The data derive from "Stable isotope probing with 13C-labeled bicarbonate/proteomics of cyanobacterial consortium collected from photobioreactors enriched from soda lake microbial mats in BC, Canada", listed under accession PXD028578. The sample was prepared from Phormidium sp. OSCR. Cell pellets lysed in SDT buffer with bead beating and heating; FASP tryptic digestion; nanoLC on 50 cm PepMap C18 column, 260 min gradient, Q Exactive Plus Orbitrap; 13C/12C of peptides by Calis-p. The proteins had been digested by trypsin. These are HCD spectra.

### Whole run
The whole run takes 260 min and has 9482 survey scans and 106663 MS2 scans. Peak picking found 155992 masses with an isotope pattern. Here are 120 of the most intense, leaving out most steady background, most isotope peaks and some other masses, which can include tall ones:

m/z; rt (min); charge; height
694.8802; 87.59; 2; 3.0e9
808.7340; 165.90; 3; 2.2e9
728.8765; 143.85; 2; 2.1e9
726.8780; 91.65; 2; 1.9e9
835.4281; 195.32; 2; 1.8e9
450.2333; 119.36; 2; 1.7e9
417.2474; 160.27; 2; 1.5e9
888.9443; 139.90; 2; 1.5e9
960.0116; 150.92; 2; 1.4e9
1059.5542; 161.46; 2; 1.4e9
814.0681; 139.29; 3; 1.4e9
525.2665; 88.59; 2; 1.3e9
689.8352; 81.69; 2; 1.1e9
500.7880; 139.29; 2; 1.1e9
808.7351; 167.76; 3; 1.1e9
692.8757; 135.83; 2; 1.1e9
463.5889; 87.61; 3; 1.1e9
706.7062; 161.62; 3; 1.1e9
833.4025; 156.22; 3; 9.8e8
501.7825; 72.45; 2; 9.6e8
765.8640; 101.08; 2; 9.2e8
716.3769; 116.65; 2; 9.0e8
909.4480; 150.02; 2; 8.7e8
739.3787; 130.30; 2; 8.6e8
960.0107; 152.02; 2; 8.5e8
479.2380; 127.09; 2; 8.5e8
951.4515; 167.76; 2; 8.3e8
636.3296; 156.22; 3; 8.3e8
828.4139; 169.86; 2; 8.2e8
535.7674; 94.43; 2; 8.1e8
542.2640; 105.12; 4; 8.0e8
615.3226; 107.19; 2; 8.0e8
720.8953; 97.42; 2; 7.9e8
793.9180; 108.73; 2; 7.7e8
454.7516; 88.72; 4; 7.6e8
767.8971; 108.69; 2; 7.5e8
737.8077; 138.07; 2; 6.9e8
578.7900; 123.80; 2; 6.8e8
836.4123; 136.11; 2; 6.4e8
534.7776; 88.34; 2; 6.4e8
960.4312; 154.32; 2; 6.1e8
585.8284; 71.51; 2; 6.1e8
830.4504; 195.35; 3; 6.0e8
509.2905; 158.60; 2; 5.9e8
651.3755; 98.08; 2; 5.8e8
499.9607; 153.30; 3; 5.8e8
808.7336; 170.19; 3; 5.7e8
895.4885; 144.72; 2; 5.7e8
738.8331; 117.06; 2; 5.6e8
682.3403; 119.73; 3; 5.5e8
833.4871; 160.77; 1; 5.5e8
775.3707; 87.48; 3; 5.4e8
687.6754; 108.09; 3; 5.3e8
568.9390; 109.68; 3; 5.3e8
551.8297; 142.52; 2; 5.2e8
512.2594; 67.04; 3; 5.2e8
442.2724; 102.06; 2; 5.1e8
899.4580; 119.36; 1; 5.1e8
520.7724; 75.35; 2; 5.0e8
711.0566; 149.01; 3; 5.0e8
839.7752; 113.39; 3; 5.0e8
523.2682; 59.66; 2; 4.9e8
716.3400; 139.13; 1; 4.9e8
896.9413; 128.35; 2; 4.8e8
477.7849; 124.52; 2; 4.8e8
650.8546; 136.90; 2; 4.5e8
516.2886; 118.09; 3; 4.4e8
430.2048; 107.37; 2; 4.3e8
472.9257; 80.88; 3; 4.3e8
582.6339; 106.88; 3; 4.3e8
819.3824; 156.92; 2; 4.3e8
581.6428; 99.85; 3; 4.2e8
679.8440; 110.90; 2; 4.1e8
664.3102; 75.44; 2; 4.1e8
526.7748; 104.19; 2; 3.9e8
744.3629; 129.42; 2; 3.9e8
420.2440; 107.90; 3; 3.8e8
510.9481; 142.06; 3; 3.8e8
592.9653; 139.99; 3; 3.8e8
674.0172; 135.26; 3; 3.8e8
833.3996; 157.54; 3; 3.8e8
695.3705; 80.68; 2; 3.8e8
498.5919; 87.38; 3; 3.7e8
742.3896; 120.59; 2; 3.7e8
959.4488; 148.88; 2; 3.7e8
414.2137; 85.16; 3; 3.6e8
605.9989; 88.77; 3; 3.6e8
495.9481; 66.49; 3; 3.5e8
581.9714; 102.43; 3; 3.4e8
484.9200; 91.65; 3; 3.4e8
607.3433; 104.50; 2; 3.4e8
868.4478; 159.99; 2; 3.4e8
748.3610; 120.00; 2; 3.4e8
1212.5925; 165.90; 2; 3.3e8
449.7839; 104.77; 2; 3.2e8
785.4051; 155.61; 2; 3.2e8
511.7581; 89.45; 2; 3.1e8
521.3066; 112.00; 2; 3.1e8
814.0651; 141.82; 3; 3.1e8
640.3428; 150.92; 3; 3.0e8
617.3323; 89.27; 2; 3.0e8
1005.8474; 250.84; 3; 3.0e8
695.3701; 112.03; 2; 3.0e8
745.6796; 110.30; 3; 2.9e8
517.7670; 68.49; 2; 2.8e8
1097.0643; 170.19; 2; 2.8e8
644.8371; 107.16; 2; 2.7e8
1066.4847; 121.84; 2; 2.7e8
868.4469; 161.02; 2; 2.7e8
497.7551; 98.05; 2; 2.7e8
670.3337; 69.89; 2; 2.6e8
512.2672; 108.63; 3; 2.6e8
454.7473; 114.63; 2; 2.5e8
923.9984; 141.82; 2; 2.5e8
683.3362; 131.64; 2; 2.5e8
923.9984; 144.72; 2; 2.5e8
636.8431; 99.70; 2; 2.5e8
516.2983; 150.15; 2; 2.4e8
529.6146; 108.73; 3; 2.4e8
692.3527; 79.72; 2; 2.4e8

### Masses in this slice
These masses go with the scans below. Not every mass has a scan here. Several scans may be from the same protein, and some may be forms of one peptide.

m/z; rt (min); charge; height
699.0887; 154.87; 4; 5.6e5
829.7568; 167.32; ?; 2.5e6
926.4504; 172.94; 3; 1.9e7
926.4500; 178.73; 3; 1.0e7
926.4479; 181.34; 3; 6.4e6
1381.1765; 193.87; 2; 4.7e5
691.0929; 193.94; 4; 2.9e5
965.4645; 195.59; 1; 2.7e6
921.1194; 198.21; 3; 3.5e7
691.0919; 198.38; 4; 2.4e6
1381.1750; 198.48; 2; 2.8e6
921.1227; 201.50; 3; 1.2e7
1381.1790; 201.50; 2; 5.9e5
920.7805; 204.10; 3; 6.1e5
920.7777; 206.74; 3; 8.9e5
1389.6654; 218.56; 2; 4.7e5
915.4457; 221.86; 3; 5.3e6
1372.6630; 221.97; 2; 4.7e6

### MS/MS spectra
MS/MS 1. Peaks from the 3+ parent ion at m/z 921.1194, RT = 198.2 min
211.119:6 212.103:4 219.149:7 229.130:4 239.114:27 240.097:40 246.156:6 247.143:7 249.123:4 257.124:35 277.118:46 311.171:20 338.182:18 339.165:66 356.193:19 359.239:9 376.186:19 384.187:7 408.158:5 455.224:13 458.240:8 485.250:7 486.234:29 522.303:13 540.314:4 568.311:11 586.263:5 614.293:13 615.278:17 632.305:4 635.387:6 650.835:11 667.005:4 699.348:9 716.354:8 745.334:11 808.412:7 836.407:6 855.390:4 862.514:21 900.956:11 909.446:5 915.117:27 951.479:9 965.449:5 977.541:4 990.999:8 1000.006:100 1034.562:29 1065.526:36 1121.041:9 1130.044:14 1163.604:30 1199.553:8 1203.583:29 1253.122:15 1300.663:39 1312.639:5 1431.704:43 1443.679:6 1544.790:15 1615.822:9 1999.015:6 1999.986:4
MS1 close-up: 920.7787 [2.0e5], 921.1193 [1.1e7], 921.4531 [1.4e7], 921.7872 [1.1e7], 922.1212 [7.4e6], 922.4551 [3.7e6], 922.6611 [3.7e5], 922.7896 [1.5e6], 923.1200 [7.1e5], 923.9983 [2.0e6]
Proposed sequence: QQVFEMPTGGAAIMHEGDNLLYLAR [99%]
Assignments: 1000.006 [y19++] | 339.165 [b3-NH3+] | 277.118 [internal FE] | 1431.704 [y12+] | 240.097 [b2-NH3+] | 1300.663 [y11+] | 1065.526 [y20++] | 257.124 [b2+] | 1163.604 [y10+] | 486.234 [b4-NH3+] | 1034.562 [y9+] | 1203.583 [y22++] | 239.114 [b2-H2O+] | 915.117 [precursor-H2O+++] | 862.514 [y7+] | 376.186 [internal VFE] | 356.193 [b3+] | 338.182 [b3-H2O+] | 615.278 [b5-NH3+] | 1253.122 [y23++] | 1544.790 [y13+] | 1130.044 [y21++] | 614.293 [b5-H2O+] | 522.303 [y4+] | 455.224 [internal PTGGAA] | 650.835 [y11++] | 745.334 [b6-H2O+] | 900.956 [y17++] | 1121.041 [y21-H2O++] | 951.479 [y18++] | 1615.822 [y14+] | 359.239 [y3+] | 990.999 [y19-H2O++] | 1199.553 [b12-H2O+] | 716.354 [y12++] | 247.143 [internal VF] | 808.412 [y14++] | 384.187 [internal PTGGA] | 219.149 [internal VF-CO] | 485.250 [b4-H2O+] | 246.156 [y2+] | 1443.679 [b14-H2O+] | 635.387 [y5+] | 1999.015 [y19+] | 1312.639 [b13-H2O+] | 408.158 [internal FEM] | 977.541 [y8+] | 632.305 [b5+] | 249.123 [internal FE-CO] | 855.390 [b16-H2O++] | 229.130 [a2+]

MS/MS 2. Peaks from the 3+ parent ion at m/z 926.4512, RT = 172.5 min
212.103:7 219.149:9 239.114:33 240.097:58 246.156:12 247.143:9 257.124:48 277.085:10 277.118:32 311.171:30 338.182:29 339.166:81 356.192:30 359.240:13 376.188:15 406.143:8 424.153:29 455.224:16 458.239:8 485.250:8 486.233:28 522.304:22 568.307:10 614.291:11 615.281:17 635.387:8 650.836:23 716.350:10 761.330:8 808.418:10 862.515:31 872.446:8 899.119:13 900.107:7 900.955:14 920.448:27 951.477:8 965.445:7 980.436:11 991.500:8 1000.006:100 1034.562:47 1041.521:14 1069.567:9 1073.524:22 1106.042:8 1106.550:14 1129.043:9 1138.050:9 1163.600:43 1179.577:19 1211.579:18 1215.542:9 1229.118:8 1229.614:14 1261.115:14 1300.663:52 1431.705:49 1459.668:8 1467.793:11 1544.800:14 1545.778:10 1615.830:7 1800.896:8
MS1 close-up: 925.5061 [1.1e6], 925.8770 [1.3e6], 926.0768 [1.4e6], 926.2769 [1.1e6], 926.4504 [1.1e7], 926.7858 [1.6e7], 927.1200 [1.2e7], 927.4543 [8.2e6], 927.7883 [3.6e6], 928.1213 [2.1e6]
Relative to scan 1, this peptide measures about 16.00 Da heavier. The peaks in common include scan 1's y12+, y12++, y13+, y14+, y14++, y17++, y18++ and y19++. Shifted by that mass, divided by the ion's charge: scan 1's y20++ to 1073.524, y21++ to 1138.050, y22++ to 1211.579, y23++ to 1261.115.
Proposed sequence: QQVFEM(ox)PTGGAAIMHEGDNLLYLAR [99%]
Assignments: 1000.006 [y19++] | 339.166 [b3-NH3+] | 240.097 [b2-NH3+] | 1300.663 [y11+] | 1431.705 [y12+] | 257.124 [b2+] | 1034.562 [y9+] | 1163.600 [y10+] | 239.114 [b2-H2O+] | 277.118 [internal FE] | 862.515 [y7+] | 356.192 [b3+] | 338.182 [b3-H2O+] | 424.153 [internal FEM(ox)] | 486.233 [b4-NH3+] | 920.448 [precursor-H2O+++] | 650.836 [y11++] | 1073.524 [y20++] | 522.304 [y4+] | 1179.577 [y22-CH4SO++] | 1211.579 [y22++] | 615.281 [b5-NH3+] | 455.224 [internal PTGGAA] | 376.188 [internal VFE] | 1041.521 [y20-CH4SO++] | 1106.550 [y21-CH4SO++ iso1] | 1229.614 [y23-CH4SO++ iso1] | 900.955 [y17++] | 1544.800 [y13+] | 1261.115 [y23++] | 359.240 [y3+] | 246.156 [y2+] | 614.291 [b5-H2O+] | 277.085 [internal EM(ox)] | 808.418 [y14++] | 716.350 [y12++] | 1215.542 [b12-H2O+] | 247.143 [internal VF] | 1129.043 [y21-H2O++] | 1138.050 [y21++] | 219.149 [internal VF-CO] | 1800.896 [y17+] | 485.250 [b4-H2O+] | 991.500 [y19-NH3++] | 1229.118 [y23-CH4SO++] | 635.387 [y5+] | 951.477 [y18++] | 1459.668 [b14-H2O+] | 872.446 [y16++] | 1106.042 [y21-CH4SO++] | 761.330 [b6-H2O+] | 406.143 [internal FEM(ox)-H2O] | 1615.830 [y14+]

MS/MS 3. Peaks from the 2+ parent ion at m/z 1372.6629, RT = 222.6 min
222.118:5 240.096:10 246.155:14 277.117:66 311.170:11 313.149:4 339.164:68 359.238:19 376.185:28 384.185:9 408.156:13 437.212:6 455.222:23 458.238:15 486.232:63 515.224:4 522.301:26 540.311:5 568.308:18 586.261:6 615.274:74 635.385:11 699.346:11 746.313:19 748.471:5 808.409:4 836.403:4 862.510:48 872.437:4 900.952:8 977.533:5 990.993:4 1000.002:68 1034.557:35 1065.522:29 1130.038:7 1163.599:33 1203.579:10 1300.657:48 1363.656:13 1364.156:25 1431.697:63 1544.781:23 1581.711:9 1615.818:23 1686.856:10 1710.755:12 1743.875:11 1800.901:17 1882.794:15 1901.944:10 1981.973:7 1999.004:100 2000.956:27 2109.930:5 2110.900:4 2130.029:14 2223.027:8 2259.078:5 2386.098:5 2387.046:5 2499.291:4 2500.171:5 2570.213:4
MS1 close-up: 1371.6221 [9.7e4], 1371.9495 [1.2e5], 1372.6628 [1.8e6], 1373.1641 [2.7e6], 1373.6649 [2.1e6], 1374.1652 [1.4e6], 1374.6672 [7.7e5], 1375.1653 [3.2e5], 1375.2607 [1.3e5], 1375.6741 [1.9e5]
Compared with scan 1, this peptide measures about 17.03 Da lighter. Shared peaks include scan 1's y14+, y14++, y17++, y19+, y19++, y20++, y21++ and y22++. Shifted by that mass: scan 1's b2+ to 240.096, b3+ to 339.164, b5+ to 615.274.
Proposed sequence: (pyro)-QQVFEMPTGGAAIMHEGDNLLYLAR [99%]
Assignments: 1999.004 [y19+] | 615.274 [b5+] | 1000.002 [y19++] | 339.164 [b3+] | 277.117 [internal FE] | 486.232 [b4+] | 1431.697 [y12+] | 862.510 [y7+] | 1300.657 [y11+] | 1034.557 [y9+] | 1163.599 [y10+] | 1065.522 [y20++] | 376.185 [internal VFE] | 522.301 [y4+] | 1364.156 [precursor-H2O++ iso1] | 1544.781 [y13+] | 455.222 [internal PTGGAA] | 1615.818 [y14+] | 746.313 [b6+] | 359.238 [y3+] | 1800.901 [y17+] | 458.238 [a4+] | 1882.794 [b18+] | 2130.029 [y20+] | 246.155 [y2+] | 1363.656 [precursor-H2O++] | 408.156 [internal FEM] | 1710.755 [b16+] | 635.385 [y5+] | 311.170 [a3+] | 1743.875 [y16+] | 1203.579 [y22++] | 240.096 [b2+] | 1686.856 [y15+] | 1901.944 [y18+] | 384.185 [internal PTGGA] | 1581.711 [b15+] | 900.952 [y17++] | 2223.027 [b21+] | 1981.973 [y19-NH3+] | 1130.038 [y21++] | 748.471 [y6+] | 2109.930 [b20+] | 2259.078 [y21+] | 977.533 [y8+] | 990.993 [y19-H2O++] | 2570.213 [b24+] | 808.409 [y14++] | 872.437 [y16++] | 313.149 [internal PTGG]

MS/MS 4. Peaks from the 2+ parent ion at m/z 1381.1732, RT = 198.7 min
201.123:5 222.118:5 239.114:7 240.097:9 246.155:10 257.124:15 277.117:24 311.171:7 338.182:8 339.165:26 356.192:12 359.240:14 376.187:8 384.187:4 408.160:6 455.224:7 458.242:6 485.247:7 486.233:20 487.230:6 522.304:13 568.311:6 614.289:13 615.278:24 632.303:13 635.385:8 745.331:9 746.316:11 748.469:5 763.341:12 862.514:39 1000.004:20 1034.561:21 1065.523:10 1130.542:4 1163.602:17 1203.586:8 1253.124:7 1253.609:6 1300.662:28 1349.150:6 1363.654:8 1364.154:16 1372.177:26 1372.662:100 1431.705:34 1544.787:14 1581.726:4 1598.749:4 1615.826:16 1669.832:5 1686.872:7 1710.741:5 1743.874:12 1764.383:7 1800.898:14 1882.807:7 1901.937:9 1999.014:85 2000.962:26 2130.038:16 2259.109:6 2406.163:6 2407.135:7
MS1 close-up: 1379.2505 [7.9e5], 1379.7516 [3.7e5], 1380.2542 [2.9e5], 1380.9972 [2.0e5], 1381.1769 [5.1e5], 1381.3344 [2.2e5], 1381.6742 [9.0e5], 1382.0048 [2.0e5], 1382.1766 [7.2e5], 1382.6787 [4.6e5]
Same neutral mass as scan 1, in a different charge state. Shared peaks include that scan's y12+, y13+, y14+, y19+, y19++, y20++, y22++ and y23++.
Proposed sequence: QQVFEMPTGGAAIMHEGDNLLYLAR [99%]
Assignments: 1372.662 [precursor-NH3++] | 1999.014 [y19+] | 862.514 [y7+] | 1431.705 [y12+] | 1300.662 [y11+] | 339.165 [b3-NH3+] | 1372.177 [precursor-H2O++] | 615.278 [b5-NH3+] | 277.117 [internal FE] | 1034.561 [y9+] | 1000.004 [y19++] | 486.233 [b4-NH3+] | 1163.602 [y10+] | 1615.826 [y14+] | 2130.038 [y20+] | 257.124 [b2+] | 1544.787 [y13+] | 1800.898 [y17+] | 359.240 [y3+] | 522.304 [y4+] | 632.303 [b5+] | 614.289 [b5-H2O+] | 763.341 [b6+] | 1743.874 [y16+] | 356.192 [b3+] | 746.316 [b6-NH3+] | 1065.523 [y20++] | 246.155 [y2+] | 745.331 [b6-H2O+] | 1901.937 [y18+] | 240.097 [b2-NH3+] | 376.187 [internal VFE] | 1203.586 [y22++] | 635.385 [y5+] | 338.182 [b3-H2O+] | 1882.807 [b18-NH3+] | 239.114 [b2-H2O+] | 1686.872 [y15+] | 1253.124 [y23++] | 485.247 [b4-H2O+] | 455.224 [internal PTGGAA] | 408.160 [internal FEM] | 2259.109 [y21+] | 2406.163 [y22+] | 1710.741 [b16-NH3+] | 1669.832 [y15-NH3+] | 748.469 [y6+] | 1598.749 [b15+] | 1581.726 [b15-NH3+] | 384.187 [internal PTGGA]

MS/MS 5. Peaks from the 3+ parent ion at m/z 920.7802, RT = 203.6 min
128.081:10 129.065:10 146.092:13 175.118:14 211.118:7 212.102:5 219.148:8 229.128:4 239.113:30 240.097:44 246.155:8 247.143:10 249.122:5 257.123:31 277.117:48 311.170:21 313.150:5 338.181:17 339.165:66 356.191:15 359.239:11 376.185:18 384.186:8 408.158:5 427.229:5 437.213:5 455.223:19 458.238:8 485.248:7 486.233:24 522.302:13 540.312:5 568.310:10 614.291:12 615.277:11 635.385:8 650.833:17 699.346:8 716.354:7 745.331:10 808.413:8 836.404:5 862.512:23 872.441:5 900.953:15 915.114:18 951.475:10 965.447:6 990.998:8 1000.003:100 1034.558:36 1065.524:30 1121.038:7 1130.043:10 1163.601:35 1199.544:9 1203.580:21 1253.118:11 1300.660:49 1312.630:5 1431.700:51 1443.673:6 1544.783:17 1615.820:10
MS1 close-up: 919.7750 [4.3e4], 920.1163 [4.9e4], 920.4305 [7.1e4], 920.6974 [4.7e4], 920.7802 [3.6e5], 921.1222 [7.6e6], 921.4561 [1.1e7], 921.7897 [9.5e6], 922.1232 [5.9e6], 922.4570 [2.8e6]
Relative to scan 3, the neutral mass is about 16.01 Da heavier. The peaks in common include that scan's y11+, y12+, y13+, y14+, y14++, y16++, y17++ and y19++.
Proposed sequence: (pyro)-QQVFEM(ox)PTGGAAIMHEGDNLLYLAR [99%]
Assignments: 1000.003 [y19++] | 339.165 [b3+] | 1431.700 [y12+] | 1300.660 [y11+] | 277.117 [internal FE] | 240.097 [b2+] | 1034.558 [y9+] | 1163.601 [y10+] | 257.123 [internal GGAA] | 486.233 [b4+] | 862.512 [y7+] | 311.170 [a3+] | 455.223 [internal PTGGAA] | 376.185 [internal VFE] | 650.833 [y11++] | 1544.783 [y13+] | 900.953 [y17++] | 175.118 [y1+] | 522.302 [y4+] | 359.239 [y3+] | 615.277 [b5+] | 129.065 [internal GA] | 1615.820 [y14+] | 247.143 [internal VF] | 951.475 [y18++] | 990.998 [y19-H2O++] | 384.186 [internal PTGGA] | 219.148 [internal VF-CO] | 635.385 [y5+] | 808.413 [y14++] | 458.238 [a4+] | 246.155 [y2+] | 716.354 [y12++] | 212.102 [a2+] | 872.441 [y16++] | 249.122 [internal FE-CO] | 313.150 [internal PTGG] | 229.128 [y2-NH3+]

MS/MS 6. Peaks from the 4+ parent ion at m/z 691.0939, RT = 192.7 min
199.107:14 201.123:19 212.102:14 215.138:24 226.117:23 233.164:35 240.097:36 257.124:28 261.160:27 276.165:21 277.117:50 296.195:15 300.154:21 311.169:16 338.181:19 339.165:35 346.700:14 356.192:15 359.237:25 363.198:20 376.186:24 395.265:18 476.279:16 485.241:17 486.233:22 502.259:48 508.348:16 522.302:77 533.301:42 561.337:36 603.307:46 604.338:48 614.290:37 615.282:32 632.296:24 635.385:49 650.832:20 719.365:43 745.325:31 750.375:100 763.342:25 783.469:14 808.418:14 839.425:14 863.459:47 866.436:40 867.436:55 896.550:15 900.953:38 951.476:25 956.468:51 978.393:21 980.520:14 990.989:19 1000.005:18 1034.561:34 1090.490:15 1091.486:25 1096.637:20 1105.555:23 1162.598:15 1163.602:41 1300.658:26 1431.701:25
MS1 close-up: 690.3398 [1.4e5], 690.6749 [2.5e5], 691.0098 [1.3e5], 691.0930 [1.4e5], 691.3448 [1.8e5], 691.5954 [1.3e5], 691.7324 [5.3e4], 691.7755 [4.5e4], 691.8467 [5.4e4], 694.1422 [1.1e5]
Same neutral mass as scan 1, in a different charge state, but 5 min earlier. Shared peaks include scan 1's y10+, y11+, y11++, y12+, y14++, y17++, y18++ and y19++.
Proposed sequence: QQVFEMPTGGAAIMHEGDNLLYLAR [99%]
Assignments: 522.302 [y4+] | 635.385 [y5+] | 1163.602 [y10+] | 900.953 [y17++] | 614.290 [b5-H2O+] | 240.097 [b2-NH3+] | 339.165 [b3-NH3+] | 1034.561 [y9+] | 745.325 [b6-H2O+] | 257.124 [b2+] | 1300.658 [y11+] | 951.476 [y18++] | 763.342 [b6+] | 1431.701 [y12+] | 359.237 [y3+] | 632.296 [b5+] | 376.186 [internal VFE] | 486.233 [b4-NH3+] | 650.832 [y11++] | 990.989 [y19-H2O++] | 338.181 [b3-H2O+] | 1000.005 [y19++] | 356.192 [b3+] | 808.418 [y14++]

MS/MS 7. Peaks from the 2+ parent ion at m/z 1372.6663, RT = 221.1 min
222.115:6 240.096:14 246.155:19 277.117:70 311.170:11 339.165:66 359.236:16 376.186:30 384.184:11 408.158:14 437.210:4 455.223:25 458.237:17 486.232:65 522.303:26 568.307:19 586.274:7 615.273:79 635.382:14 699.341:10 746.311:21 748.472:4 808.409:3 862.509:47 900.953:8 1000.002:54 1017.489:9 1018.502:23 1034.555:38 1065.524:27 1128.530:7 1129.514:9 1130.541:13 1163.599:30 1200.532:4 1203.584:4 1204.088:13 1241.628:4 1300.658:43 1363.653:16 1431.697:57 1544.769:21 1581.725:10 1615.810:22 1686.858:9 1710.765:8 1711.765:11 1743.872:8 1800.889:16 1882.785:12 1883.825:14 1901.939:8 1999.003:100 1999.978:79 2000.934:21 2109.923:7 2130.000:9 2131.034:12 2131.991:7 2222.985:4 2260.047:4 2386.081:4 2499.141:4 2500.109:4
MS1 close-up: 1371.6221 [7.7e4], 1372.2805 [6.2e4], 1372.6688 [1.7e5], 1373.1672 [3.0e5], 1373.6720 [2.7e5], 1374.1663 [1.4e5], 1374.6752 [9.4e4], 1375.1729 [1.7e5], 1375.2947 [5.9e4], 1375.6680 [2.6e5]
Same precursor as scan 3, but 2 min earlier. The peaks in common include that scan's y17+, y17++, y18+, y19+, y19++, y20+, y20++ and y22++.
Proposed sequence: (pyro)-QQVFEMPTGGAAIMHEGDNLLYLAR [99%]
Assignments: 1999.003 [y19+] | 615.273 [b5+] | 277.117 [internal FE] | 339.165 [b3+] | 486.232 [b4+] | 1431.697 [y12+] | 1000.002 [y19++] | 862.509 [y7+] | 1300.658 [y11+] | 1034.555 [y9+] | 376.186 [internal VFE] | 1163.599 [y10+] | 1065.524 [y20++] | 522.303 [y4+] | 455.223 [internal PTGGAA] | 1615.810 [y14+] | 746.311 [b6+] | 1544.769 [y13+] | 246.155 [y2+] | 458.237 [a4+] | 1800.889 [y17+] | 359.236 [y3+] | 1363.653 [precursor-H2O++] | 240.096 [b2+] | 408.158 [internal FEM] | 635.382 [y5+] | 1882.785 [b18+] | 384.184 [internal PTGGA] | 311.170 [a3+] | 1711.765 [b16+ iso1] | 1581.725 [b15+] | 1686.858 [y15+] | 2130.000 [y20+] | 1129.514 [b11+] | 1710.765 [b16+] | 1743.872 [y16+] | 1901.939 [y18+] | 900.953 [y17++] | 2109.923 [b20+] | 2222.985 [b21+] | 748.472 [y6+] | 2499.141 [b23+] | 2386.081 [b22+] | 1200.532 [b12+] | 1203.584 [y22++] | 808.409 [y14++]

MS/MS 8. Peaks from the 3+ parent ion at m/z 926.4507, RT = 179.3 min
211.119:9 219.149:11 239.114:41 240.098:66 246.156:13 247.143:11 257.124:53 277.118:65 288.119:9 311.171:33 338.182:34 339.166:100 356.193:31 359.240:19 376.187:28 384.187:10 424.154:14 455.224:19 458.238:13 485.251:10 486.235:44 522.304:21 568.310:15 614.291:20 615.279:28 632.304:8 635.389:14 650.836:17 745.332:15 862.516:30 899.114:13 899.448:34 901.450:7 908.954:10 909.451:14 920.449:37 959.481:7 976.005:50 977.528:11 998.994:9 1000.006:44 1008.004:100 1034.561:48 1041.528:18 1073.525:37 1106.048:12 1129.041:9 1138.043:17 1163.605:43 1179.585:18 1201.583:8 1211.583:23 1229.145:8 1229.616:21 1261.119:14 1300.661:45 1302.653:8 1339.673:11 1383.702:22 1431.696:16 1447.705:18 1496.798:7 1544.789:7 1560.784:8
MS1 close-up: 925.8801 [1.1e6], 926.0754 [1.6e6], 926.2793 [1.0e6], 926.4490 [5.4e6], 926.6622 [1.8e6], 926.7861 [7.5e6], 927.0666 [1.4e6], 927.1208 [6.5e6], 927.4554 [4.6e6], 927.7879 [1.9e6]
The same precursor as scan 2, but 7 min later. A modification may sit on another residue here, which would move the fragments between the two sites. Shared peaks include scan 2's y9+, y10+, y11+, y11++, y20++, y21++, y22++ and y23++.
Proposed sequence: QQVFEMPTGGAAIM(ox)HEGDNLLYLAR [99%]
Assignments: 1008.004 [y19++] | 339.166 [b3-NH3+] | 240.098 [b2-NH3+] | 277.118 [internal FE] | 257.124 [b2+] | 976.005 [y19-CH4SO++] | 1034.561 [y9+] | 1300.661 [y11+] | 486.235 [b4-NH3+] | 1163.605 [y10+] | 239.114 [b2-H2O+] | 1073.525 [y20++] | 920.449 [precursor-H2O+++] | 338.182 [b3-H2O+] | 356.193 [b3+] | 862.516 [y7+] | 615.279 [b5-NH3+] | 376.187 [internal VFE] | 1211.583 [y22++] | 1383.702 [y12-CH4SO+] | 522.304 [y4+] | 614.291 [b5-H2O+] | 359.240 [y3+] | 455.224 [internal PTGGAA] | 1447.705 [y12+] | 1041.528 [y20-CH4SO++] | 1179.585 [y22-CH4SO++] | 650.836 [y11++] | 1138.043 [y21++] | 745.332 [b6-H2O+] | 909.451 [y17++ iso1] | 635.389 [y5+] | 1261.119 [y23++] | 246.156 [y2+] | 1106.048 [y21-CH4SO++] | 219.149 [internal VF-CO] | 247.143 [internal VF] | 908.954 [y17++] | 485.251 [b4-H2O+] | 384.187 [internal PTGGA] | 998.994 [y19-H2O++] | 1129.041 [y21-H2O++] | 1560.784 [y13+] | 632.304 [b5+] | 959.481 [y18++]

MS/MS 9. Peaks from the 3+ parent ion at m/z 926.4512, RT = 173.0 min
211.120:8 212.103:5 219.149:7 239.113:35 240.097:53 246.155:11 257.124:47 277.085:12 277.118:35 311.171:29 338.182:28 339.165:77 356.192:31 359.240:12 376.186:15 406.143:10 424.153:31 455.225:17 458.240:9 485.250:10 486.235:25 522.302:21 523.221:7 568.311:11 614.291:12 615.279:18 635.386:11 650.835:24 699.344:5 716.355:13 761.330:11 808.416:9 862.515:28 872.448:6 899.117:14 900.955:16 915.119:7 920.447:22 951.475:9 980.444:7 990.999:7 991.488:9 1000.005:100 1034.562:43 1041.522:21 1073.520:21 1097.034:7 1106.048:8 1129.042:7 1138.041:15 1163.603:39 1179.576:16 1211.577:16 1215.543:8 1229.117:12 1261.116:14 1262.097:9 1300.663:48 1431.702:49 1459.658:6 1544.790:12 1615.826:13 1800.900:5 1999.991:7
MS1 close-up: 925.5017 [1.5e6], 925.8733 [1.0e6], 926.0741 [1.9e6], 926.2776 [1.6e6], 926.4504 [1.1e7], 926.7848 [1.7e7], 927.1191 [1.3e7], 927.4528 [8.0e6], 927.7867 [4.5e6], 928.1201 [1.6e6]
Same precursor as scan 2. Recurring here: scan 2's y17+, y17++, y18++, y19++, y20++, y21++, y22++ and y23++.
Proposed sequence: QQVFEM(ox)PTGGAAIMHEGDNLLYLAR [99%]
Assignments: 1000.005 [y19++] | 339.165 [b3-NH3+] | 240.097 [b2-NH3+] | 1431.702 [y12+] | 1300.663 [y11+] | 257.124 [b2+] | 1034.562 [y9+] | 1163.603 [y10+] | 239.113 [b2-H2O+] | 277.118 [internal FE] | 424.153 [internal FEM(ox)] | 356.192 [b3+] | 862.515 [y7+] | 338.182 [b3-H2O+] | 486.235 [b4-NH3+] | 650.835 [y11++] | 920.447 [precursor-H2O+++] | 1073.520 [y20++] | 522.302 [y4+] | 1041.522 [y20-CH4SO++] | 615.279 [b5-NH3+] | 455.225 [internal PTGGAA] | 900.955 [y17++] | 1211.577 [y22++] | 1179.576 [y22-CH4SO++] | 1138.041 [y21++] | 376.186 [internal VFE] | 1261.116 [y23++] | 1615.826 [y14+] | 716.355 [y12++] | 359.240 [y3+] | 1544.790 [y13+] | 277.085 [internal EM(ox)] | 1229.117 [y23-CH4SO++] | 614.291 [b5-H2O+] | 635.386 [y5+] | 246.155 [y2+] | 761.330 [b6-H2O+] | 485.250 [b4-H2O+] | 406.143 [internal FEM(ox)-H2O] | 951.475 [y18++] | 808.416 [y14++] | 991.488 [y19-NH3++] | 1215.543 [b12-H2O+] | 1106.048 [y21-CH4SO++] | 990.999 [y19-H2O++] | 1129.042 [y21-H2O++] | 523.221 [internal VFEM(ox)] | 872.448 [y16++] | 1459.658 [b14-H2O+] | 1800.900 [y17+]

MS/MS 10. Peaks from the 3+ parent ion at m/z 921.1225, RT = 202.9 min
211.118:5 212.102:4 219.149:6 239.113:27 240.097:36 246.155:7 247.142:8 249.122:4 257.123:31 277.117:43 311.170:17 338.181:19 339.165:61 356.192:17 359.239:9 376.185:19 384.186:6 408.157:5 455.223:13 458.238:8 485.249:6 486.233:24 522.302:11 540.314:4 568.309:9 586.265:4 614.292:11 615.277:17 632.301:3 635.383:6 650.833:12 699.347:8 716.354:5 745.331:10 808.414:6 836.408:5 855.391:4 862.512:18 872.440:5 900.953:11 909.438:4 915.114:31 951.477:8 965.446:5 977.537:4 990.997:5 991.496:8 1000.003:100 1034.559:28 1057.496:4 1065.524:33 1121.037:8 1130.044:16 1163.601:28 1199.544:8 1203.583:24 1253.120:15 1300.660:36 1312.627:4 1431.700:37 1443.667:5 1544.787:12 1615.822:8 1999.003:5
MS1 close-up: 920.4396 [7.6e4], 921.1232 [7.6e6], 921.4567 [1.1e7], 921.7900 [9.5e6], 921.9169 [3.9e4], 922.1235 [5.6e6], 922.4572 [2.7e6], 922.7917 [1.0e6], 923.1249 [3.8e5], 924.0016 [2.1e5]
The same neutral mass as scan 6, in a different charge state, but 10 min later. Shared peaks include that scan's y10+, y11+, y11++, y12+, y14++, y17++, y18++ and y19++.
Proposed sequence: QQVFEMPTGGAAIMHEGDNLLYLAR [99%]
Assignments: 1000.003 [y19++] | 339.165 [b3-NH3+] | 277.117 [internal FE] | 1431.700 [y12+] | 1300.660 [y11+] | 240.097 [b2-NH3+] | 1065.524 [y20++] | 915.114 [precursor-H2O+++] | 257.123 [b2+] | 1034.559 [y9+] | 1163.601 [y10+] | 239.113 [b2-H2O+] | 486.233 [b4-NH3+] | 1203.583 [y22++] | 338.181 [b3-H2O+] | 376.185 [internal VFE] | 862.512 [y7+] | 615.277 [b5-NH3+] | 356.192 [b3+] | 1130.044 [y21++] | 1253.120 [y23++] | 455.223 [internal PTGGAA] | 1544.787 [y13+] | 650.833 [y11++] | 614.292 [b5-H2O+] | 900.953 [y17++] | 522.302 [y4+] | 745.331 [b6-H2O+] | 359.239 [y3+] | 1615.822 [y14+] | 1199.544 [b12-H2O+] | 991.496 [y19-NH3++] | 247.142 [internal VF] | 1121.037 [y21-H2O++] | 951.477 [y18++] | 246.155 [y2+] | 808.414 [y14++] | 485.249 [b4-H2O+] | 635.383 [y5+] | 384.186 [internal PTGGA] | 219.149 [internal VF-CO] | 990.997 [y19-H2O++] | 1999.003 [y19+] | 1443.667 [b14-H2O+] | 872.440 [y16++] | 408.157 [internal FEM] | 716.354 [y12++] | 1312.627 [b13-H2O+] | 855.391 [b16-H2O++] | 249.122 [internal FE-CO] | 977.537 [y8+] | 632.301 [b5+]

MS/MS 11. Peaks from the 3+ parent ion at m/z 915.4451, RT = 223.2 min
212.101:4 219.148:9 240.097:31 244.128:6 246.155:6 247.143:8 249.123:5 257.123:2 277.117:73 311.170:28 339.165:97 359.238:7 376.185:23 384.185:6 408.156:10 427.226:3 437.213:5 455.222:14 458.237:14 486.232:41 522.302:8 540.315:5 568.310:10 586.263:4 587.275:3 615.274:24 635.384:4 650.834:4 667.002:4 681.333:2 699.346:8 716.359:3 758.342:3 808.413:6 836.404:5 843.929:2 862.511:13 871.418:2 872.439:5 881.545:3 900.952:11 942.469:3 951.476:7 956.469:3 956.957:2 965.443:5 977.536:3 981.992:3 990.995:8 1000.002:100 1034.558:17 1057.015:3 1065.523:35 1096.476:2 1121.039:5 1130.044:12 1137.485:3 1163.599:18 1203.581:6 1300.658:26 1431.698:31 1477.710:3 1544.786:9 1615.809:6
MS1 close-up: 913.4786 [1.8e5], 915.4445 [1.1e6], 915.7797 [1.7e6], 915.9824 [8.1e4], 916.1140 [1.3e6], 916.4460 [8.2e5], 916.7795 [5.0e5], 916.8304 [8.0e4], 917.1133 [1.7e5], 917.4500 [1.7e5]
Same neutral mass as scan 3, in a different charge state. Recurring here: scan 3's y14+, y14++, y16++, y17++, y19++, y20++, y21++ and y22++.
Proposed sequence: (pyro)-QQVFEMPTGGAAIMHEGDNLLYLAR [99%]
Assignments: 1000.002 [y19++] | 339.165 [b3+] | 277.117 [internal FE] | 486.232 [b4+] | 1065.523 [y20++] | 240.097 [b2+] | 1431.698 [y12+] | 311.170 [a3+] | 1300.658 [y11+] | 615.274 [b5+] | 376.185 [internal VFE] | 1163.599 [y10+] | 1034.558 [y9+] | 455.222 [internal PTGGAA] | 458.237 [a4+] | 862.511 [y7+] | 1130.044 [y21++] | 900.952 [y17++] | 408.156 [internal FEM] | 1544.786 [y13+] | 219.148 [internal VF-CO] | 522.302 [y4+] | 990.995 [y19-H2O++] | 247.143 [internal VF] | 359.238 [y3+] | 951.476 [y18++] | 1203.581 [y22++] | 246.155 [y2+] | 808.413 [y14++] | 384.185 [internal PTGGA] | 1615.809 [y14+] | 872.439 [y16++] | 249.123 [internal FE-CO] | 1121.039 [y21-H2O++] | 212.101 [a2+] | 635.384 [y5+] | 650.834 [y11++] | 716.359 [y12++] | 1057.015 [y20-NH3++] | 587.275 [a5+] | 942.469 [y18-H2O++] | 977.536 [y8+] | 843.929 [y15++] | 257.123 [internal GGAA]

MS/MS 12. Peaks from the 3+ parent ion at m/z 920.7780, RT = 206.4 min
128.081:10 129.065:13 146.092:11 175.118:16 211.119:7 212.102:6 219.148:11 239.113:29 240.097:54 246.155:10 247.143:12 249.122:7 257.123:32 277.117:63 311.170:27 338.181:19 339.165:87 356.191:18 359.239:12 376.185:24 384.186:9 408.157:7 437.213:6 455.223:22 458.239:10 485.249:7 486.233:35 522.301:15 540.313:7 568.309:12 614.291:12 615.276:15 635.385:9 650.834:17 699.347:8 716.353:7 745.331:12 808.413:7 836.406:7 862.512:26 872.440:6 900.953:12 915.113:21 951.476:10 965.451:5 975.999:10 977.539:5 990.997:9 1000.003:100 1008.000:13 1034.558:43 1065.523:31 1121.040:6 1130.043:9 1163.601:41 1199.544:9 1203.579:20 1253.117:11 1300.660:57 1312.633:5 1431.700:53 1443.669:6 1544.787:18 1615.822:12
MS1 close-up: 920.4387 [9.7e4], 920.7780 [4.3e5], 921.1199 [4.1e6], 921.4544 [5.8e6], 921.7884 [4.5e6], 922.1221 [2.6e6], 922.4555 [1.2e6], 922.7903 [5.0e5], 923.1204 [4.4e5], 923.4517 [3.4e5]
Same precursor as scan 5, but 3 min later. The peaks in common include that scan's y12++, y13+, y14+, y14++, y16++, y17++, y18++ and y19++.
Proposed sequence: (pyro)-QQVFEM(ox)PTGGAAIMHEGDNLLYLAR [99%]
Assignments: 1000.003 [y19++] | 339.165 [b3+] | 277.117 [internal FE] | 1300.660 [y11+] | 240.097 [b2+] | 1431.700 [y12+] | 1034.558 [y9+] | 1163.601 [y10+] | 486.233 [b4+] | 257.123 [internal GGAA] | 311.170 [a3+] | 862.512 [y7+] | 376.185 [internal VFE] | 455.223 [internal PTGGAA] | 1544.787 [y13+] | 650.834 [y11++] | 175.118 [y1+] | 615.276 [b5+] | 522.301 [y4+] | 129.065 [internal GA] | 900.953 [y17++] | 359.239 [y3+] | 247.143 [internal VF] | 1615.822 [y14+] | 219.148 [internal VF-CO] | 246.155 [y2+] | 458.239 [a4+] | 951.476 [y18++] | 990.997 [y19-H2O++] | 384.186 [internal PTGGA] | 635.385 [y5+] | 808.413 [y14++] | 716.353 [y12++] | 249.122 [internal FE-CO] | 212.102 [a2+] | 872.440 [y16++] | 977.539 [y8+]

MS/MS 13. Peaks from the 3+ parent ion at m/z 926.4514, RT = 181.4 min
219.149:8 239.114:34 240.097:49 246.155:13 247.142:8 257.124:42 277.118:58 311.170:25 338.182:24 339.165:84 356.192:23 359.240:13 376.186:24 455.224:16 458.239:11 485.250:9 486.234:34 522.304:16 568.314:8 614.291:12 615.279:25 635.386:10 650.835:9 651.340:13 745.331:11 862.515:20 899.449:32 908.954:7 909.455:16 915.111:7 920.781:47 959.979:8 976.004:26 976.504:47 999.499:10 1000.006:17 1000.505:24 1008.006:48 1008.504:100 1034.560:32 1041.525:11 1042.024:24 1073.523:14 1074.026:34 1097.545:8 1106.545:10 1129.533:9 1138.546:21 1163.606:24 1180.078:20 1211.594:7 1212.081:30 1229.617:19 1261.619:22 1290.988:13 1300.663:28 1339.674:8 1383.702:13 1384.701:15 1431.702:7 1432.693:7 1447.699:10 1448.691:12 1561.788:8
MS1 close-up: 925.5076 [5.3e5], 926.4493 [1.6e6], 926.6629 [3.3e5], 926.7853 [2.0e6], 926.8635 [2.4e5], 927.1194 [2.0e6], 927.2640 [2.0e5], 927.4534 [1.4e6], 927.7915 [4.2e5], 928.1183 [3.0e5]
The same precursor as scan 2, but 9 min later. A modification may sit on another residue here, which would move the fragments between the two sites. The peaks in common include that scan's y4+, y5+, y7+, y9+, y10+, y11+, y11++ and y20++.
Proposed sequence: QQVFEMPTGGAAIM(ox)HEGDNLLYLAR [99%]
Assignments: 1008.504 [y19++ iso1] | 339.165 [b3-NH3+] | 277.118 [internal FE] | 240.097 [b2-NH3+] | 1008.006 [y19++] | 920.781 [precursor-NH3+++] | 976.504 [y19-CH4SO++ iso1] | 257.124 [b2+] | 239.114 [b2-H2O+] | 486.234 [b4-NH3+] | 1074.026 [y20++ iso1] | 1034.560 [y9+] | 1300.663 [y11+] | 976.004 [y19-CH4SO++] | 615.279 [b5-NH3+] | 338.182 [b3-H2O+] | 376.186 [internal VFE] | 1000.505 [y19-NH3++ iso2] | 1042.024 [y20-CH4SO++ iso1] | 1163.606 [y10+] | 356.192 [b3+] | 862.515 [y7+] | 1000.006 [y19-NH3++ iso1] | 522.304 [y4+] | 455.224 [internal PTGGAA] | 1384.701 [y12-CH4SO+ iso1] | 1073.523 [y20++] | 1383.702 [y12-CH4SO+] | 651.340 [y11++ iso1] | 359.240 [y3+] | 246.155 [y2+] | 1448.691 [y12+ iso1] | 614.291 [b5-H2O+] | 745.331 [b6-H2O+] | 1041.525 [y20-CH4SO++] | 1447.699 [y12+] | 999.499 [y19-NH3++] | 635.386 [y5+] | 1129.533 [y21-NH3++] | 485.250 [b4-H2O+] | 650.835 [y11++] | 247.142 [internal VF] | 219.149 [internal VF-CO] | 908.954 [y17++]

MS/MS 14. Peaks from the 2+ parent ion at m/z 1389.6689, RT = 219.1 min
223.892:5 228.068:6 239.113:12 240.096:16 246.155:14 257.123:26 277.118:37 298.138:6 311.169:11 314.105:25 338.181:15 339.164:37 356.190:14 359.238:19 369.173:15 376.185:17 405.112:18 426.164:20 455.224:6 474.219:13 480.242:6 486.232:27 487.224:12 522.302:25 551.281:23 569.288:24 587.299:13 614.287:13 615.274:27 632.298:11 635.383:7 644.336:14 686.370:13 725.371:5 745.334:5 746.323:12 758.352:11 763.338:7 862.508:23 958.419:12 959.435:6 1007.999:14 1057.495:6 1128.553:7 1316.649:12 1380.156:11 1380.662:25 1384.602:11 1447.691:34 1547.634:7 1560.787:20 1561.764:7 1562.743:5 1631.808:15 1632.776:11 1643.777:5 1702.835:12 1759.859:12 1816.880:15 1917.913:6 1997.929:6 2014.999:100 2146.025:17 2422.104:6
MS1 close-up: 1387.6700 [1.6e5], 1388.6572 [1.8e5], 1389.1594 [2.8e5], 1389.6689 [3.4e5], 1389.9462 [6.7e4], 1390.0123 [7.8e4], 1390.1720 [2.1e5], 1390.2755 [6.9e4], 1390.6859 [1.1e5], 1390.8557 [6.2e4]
Proposed sequence: QQVFEMPTGGAAIMH(ox)EGDNLLYLAR with an M+1 precursor [80%] / QQVFEMPTGGAAIM(ox)HEGDNLLYLAR with an M+1 precursor [15%]
Localization is not certain.
Assignments, assuming the first: 2014.999 [y19+] | 339.164 [b3-NH3+] | 277.118 [internal FE] | 1447.691 [y12+] | 486.232 [b4-NH3+] | 615.274 [b5-NH3+] | 257.123 [b2+] | 1380.662 [precursor-NH3++] | 522.302 [y4+] | 862.508 [y7+] | 1560.787 [y13+] | 359.238 [y3+] | 2146.025 [y20+] | 376.185 [internal VFE] | 240.096 [b2-NH3+] | 1816.880 [y17+] | 338.181 [b3-H2O+] | 1631.808 [y14+] | 356.190 [b3+] | 246.155 [y2+] | 1007.999 [y19++] | 614.287 [b5-H2O+] | 239.113 [b2-H2O+] | 1316.649 [y11+] | 1759.859 [y16+] | 1702.835 [y15+] | 958.419 [b18++] | 632.298 [b5+] | 1380.156 [precursor-H2O++] | 635.383 [y5+] | 763.338 [b6+] | 455.224 [internal PTGGAA] | 745.334 [b6-H2O+]

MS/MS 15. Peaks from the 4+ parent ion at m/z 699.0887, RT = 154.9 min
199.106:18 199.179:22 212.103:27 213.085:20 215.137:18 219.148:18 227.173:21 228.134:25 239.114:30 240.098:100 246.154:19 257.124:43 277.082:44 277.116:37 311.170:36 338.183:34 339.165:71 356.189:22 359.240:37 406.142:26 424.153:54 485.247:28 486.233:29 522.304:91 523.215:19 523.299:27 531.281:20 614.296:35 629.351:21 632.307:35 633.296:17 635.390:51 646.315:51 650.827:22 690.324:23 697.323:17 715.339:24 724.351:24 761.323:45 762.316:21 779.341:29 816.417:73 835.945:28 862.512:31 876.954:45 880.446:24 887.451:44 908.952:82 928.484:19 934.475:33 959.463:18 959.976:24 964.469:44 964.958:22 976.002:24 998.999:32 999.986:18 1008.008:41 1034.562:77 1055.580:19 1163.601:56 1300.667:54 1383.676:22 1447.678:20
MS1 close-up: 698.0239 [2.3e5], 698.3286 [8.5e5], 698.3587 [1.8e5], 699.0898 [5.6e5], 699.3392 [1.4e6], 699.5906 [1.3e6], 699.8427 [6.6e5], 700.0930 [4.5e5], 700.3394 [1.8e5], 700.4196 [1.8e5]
Relative to scan 13, the neutral mass is about 15.99 Da heavier. The peaks in common include scan 13's y7+, y9+, y10+, y11+, y11++, y12+, y17++ and y19++.
Proposed sequence: QQVFEM(ox)PTGGAAIM(ox)HEGDNLLYLAR [99%]
Assignments: 240.098 [b2-NH3+] | 522.304 [y4+] | 908.952 [y17++] | 1034.562 [y9+] | 816.417 [y14++] | 339.165 [b3-NH3+] | 1163.601 [y10+] | 1300.667 [y11+] | 424.153 [internal FEM(ox)] | 635.390 [y5+] | 876.954 [y17-CH4SO++] | 761.323 [b6-H2O+] | 277.082 [internal EM(ox)] | 257.124 [b2+] | 1008.008 [y19++] | 359.240 [y3+] | 277.116 [internal FE] | 614.296 [b5-H2O+] | 632.307 [b5+] | 338.183 [b3-H2O+] | 998.999 [y19-H2O++] | 862.512 [y7+] | 239.114 [b2-H2O+] | 486.233 [b4-NH3+] | 779.341 [b6+] | 485.247 [b4-H2O+] | 406.142 [internal FEM(ox)-H2O] | 228.134 [internal QV] | 880.446 [y16++] | 724.351 [y12++] | 715.339 [y12-H2O++] | 976.002 [y19-CH4SO++] | 199.179 [internal LL-CO] | 650.827 [y11++] | 356.189 [b3+] | 227.173 [internal LL] | 762.316 [b6-NH3+] | 1447.678 [y12+] | 246.154 [y2+] | 959.463 [y18++] | 199.106 [internal PT]

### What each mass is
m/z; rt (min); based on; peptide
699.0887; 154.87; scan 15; QQVFEM(ox)PTGGAAIM(ox)HEGDNLLYLAR
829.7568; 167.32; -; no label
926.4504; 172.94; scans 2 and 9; QQVFEM(ox)PTGGAAIMHEGDNLLYLAR
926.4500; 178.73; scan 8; QQVFEMPTGGAAIM(ox)HEGDNLLYLAR
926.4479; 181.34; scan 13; QQVFEMPTGGAAIM(ox)HEGDNLLYLAR
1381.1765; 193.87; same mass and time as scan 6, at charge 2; QQVFEMPTGGAAIMHEGDNLLYLAR
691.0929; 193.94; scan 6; QQVFEMPTGGAAIMHEGDNLLYLAR
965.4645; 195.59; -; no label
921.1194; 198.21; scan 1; QQVFEMPTGGAAIMHEGDNLLYLAR
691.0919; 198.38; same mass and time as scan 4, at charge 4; QQVFEMPTGGAAIMHEGDNLLYLAR
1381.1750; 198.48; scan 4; QQVFEMPTGGAAIMHEGDNLLYLAR
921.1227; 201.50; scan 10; QQVFEMPTGGAAIMHEGDNLLYLAR
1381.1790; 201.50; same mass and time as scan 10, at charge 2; QQVFEMPTGGAAIMHEGDNLLYLAR
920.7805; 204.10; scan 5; (pyro)-QQVFEM(ox)PTGGAAIMHEGDNLLYLAR
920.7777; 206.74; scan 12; (pyro)-QQVFEM(ox)PTGGAAIMHEGDNLLYLAR
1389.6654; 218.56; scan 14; QQVFEMPTGGAAIMH(ox)EGDNLLYLAR with an M+1 precursor (site uncertain)
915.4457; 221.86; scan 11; (pyro)-QQVFEMPTGGAAIMHEGDNLLYLAR
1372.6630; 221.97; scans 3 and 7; (pyro)-QQVFEMPTGGAAIMHEGDNLLYLAR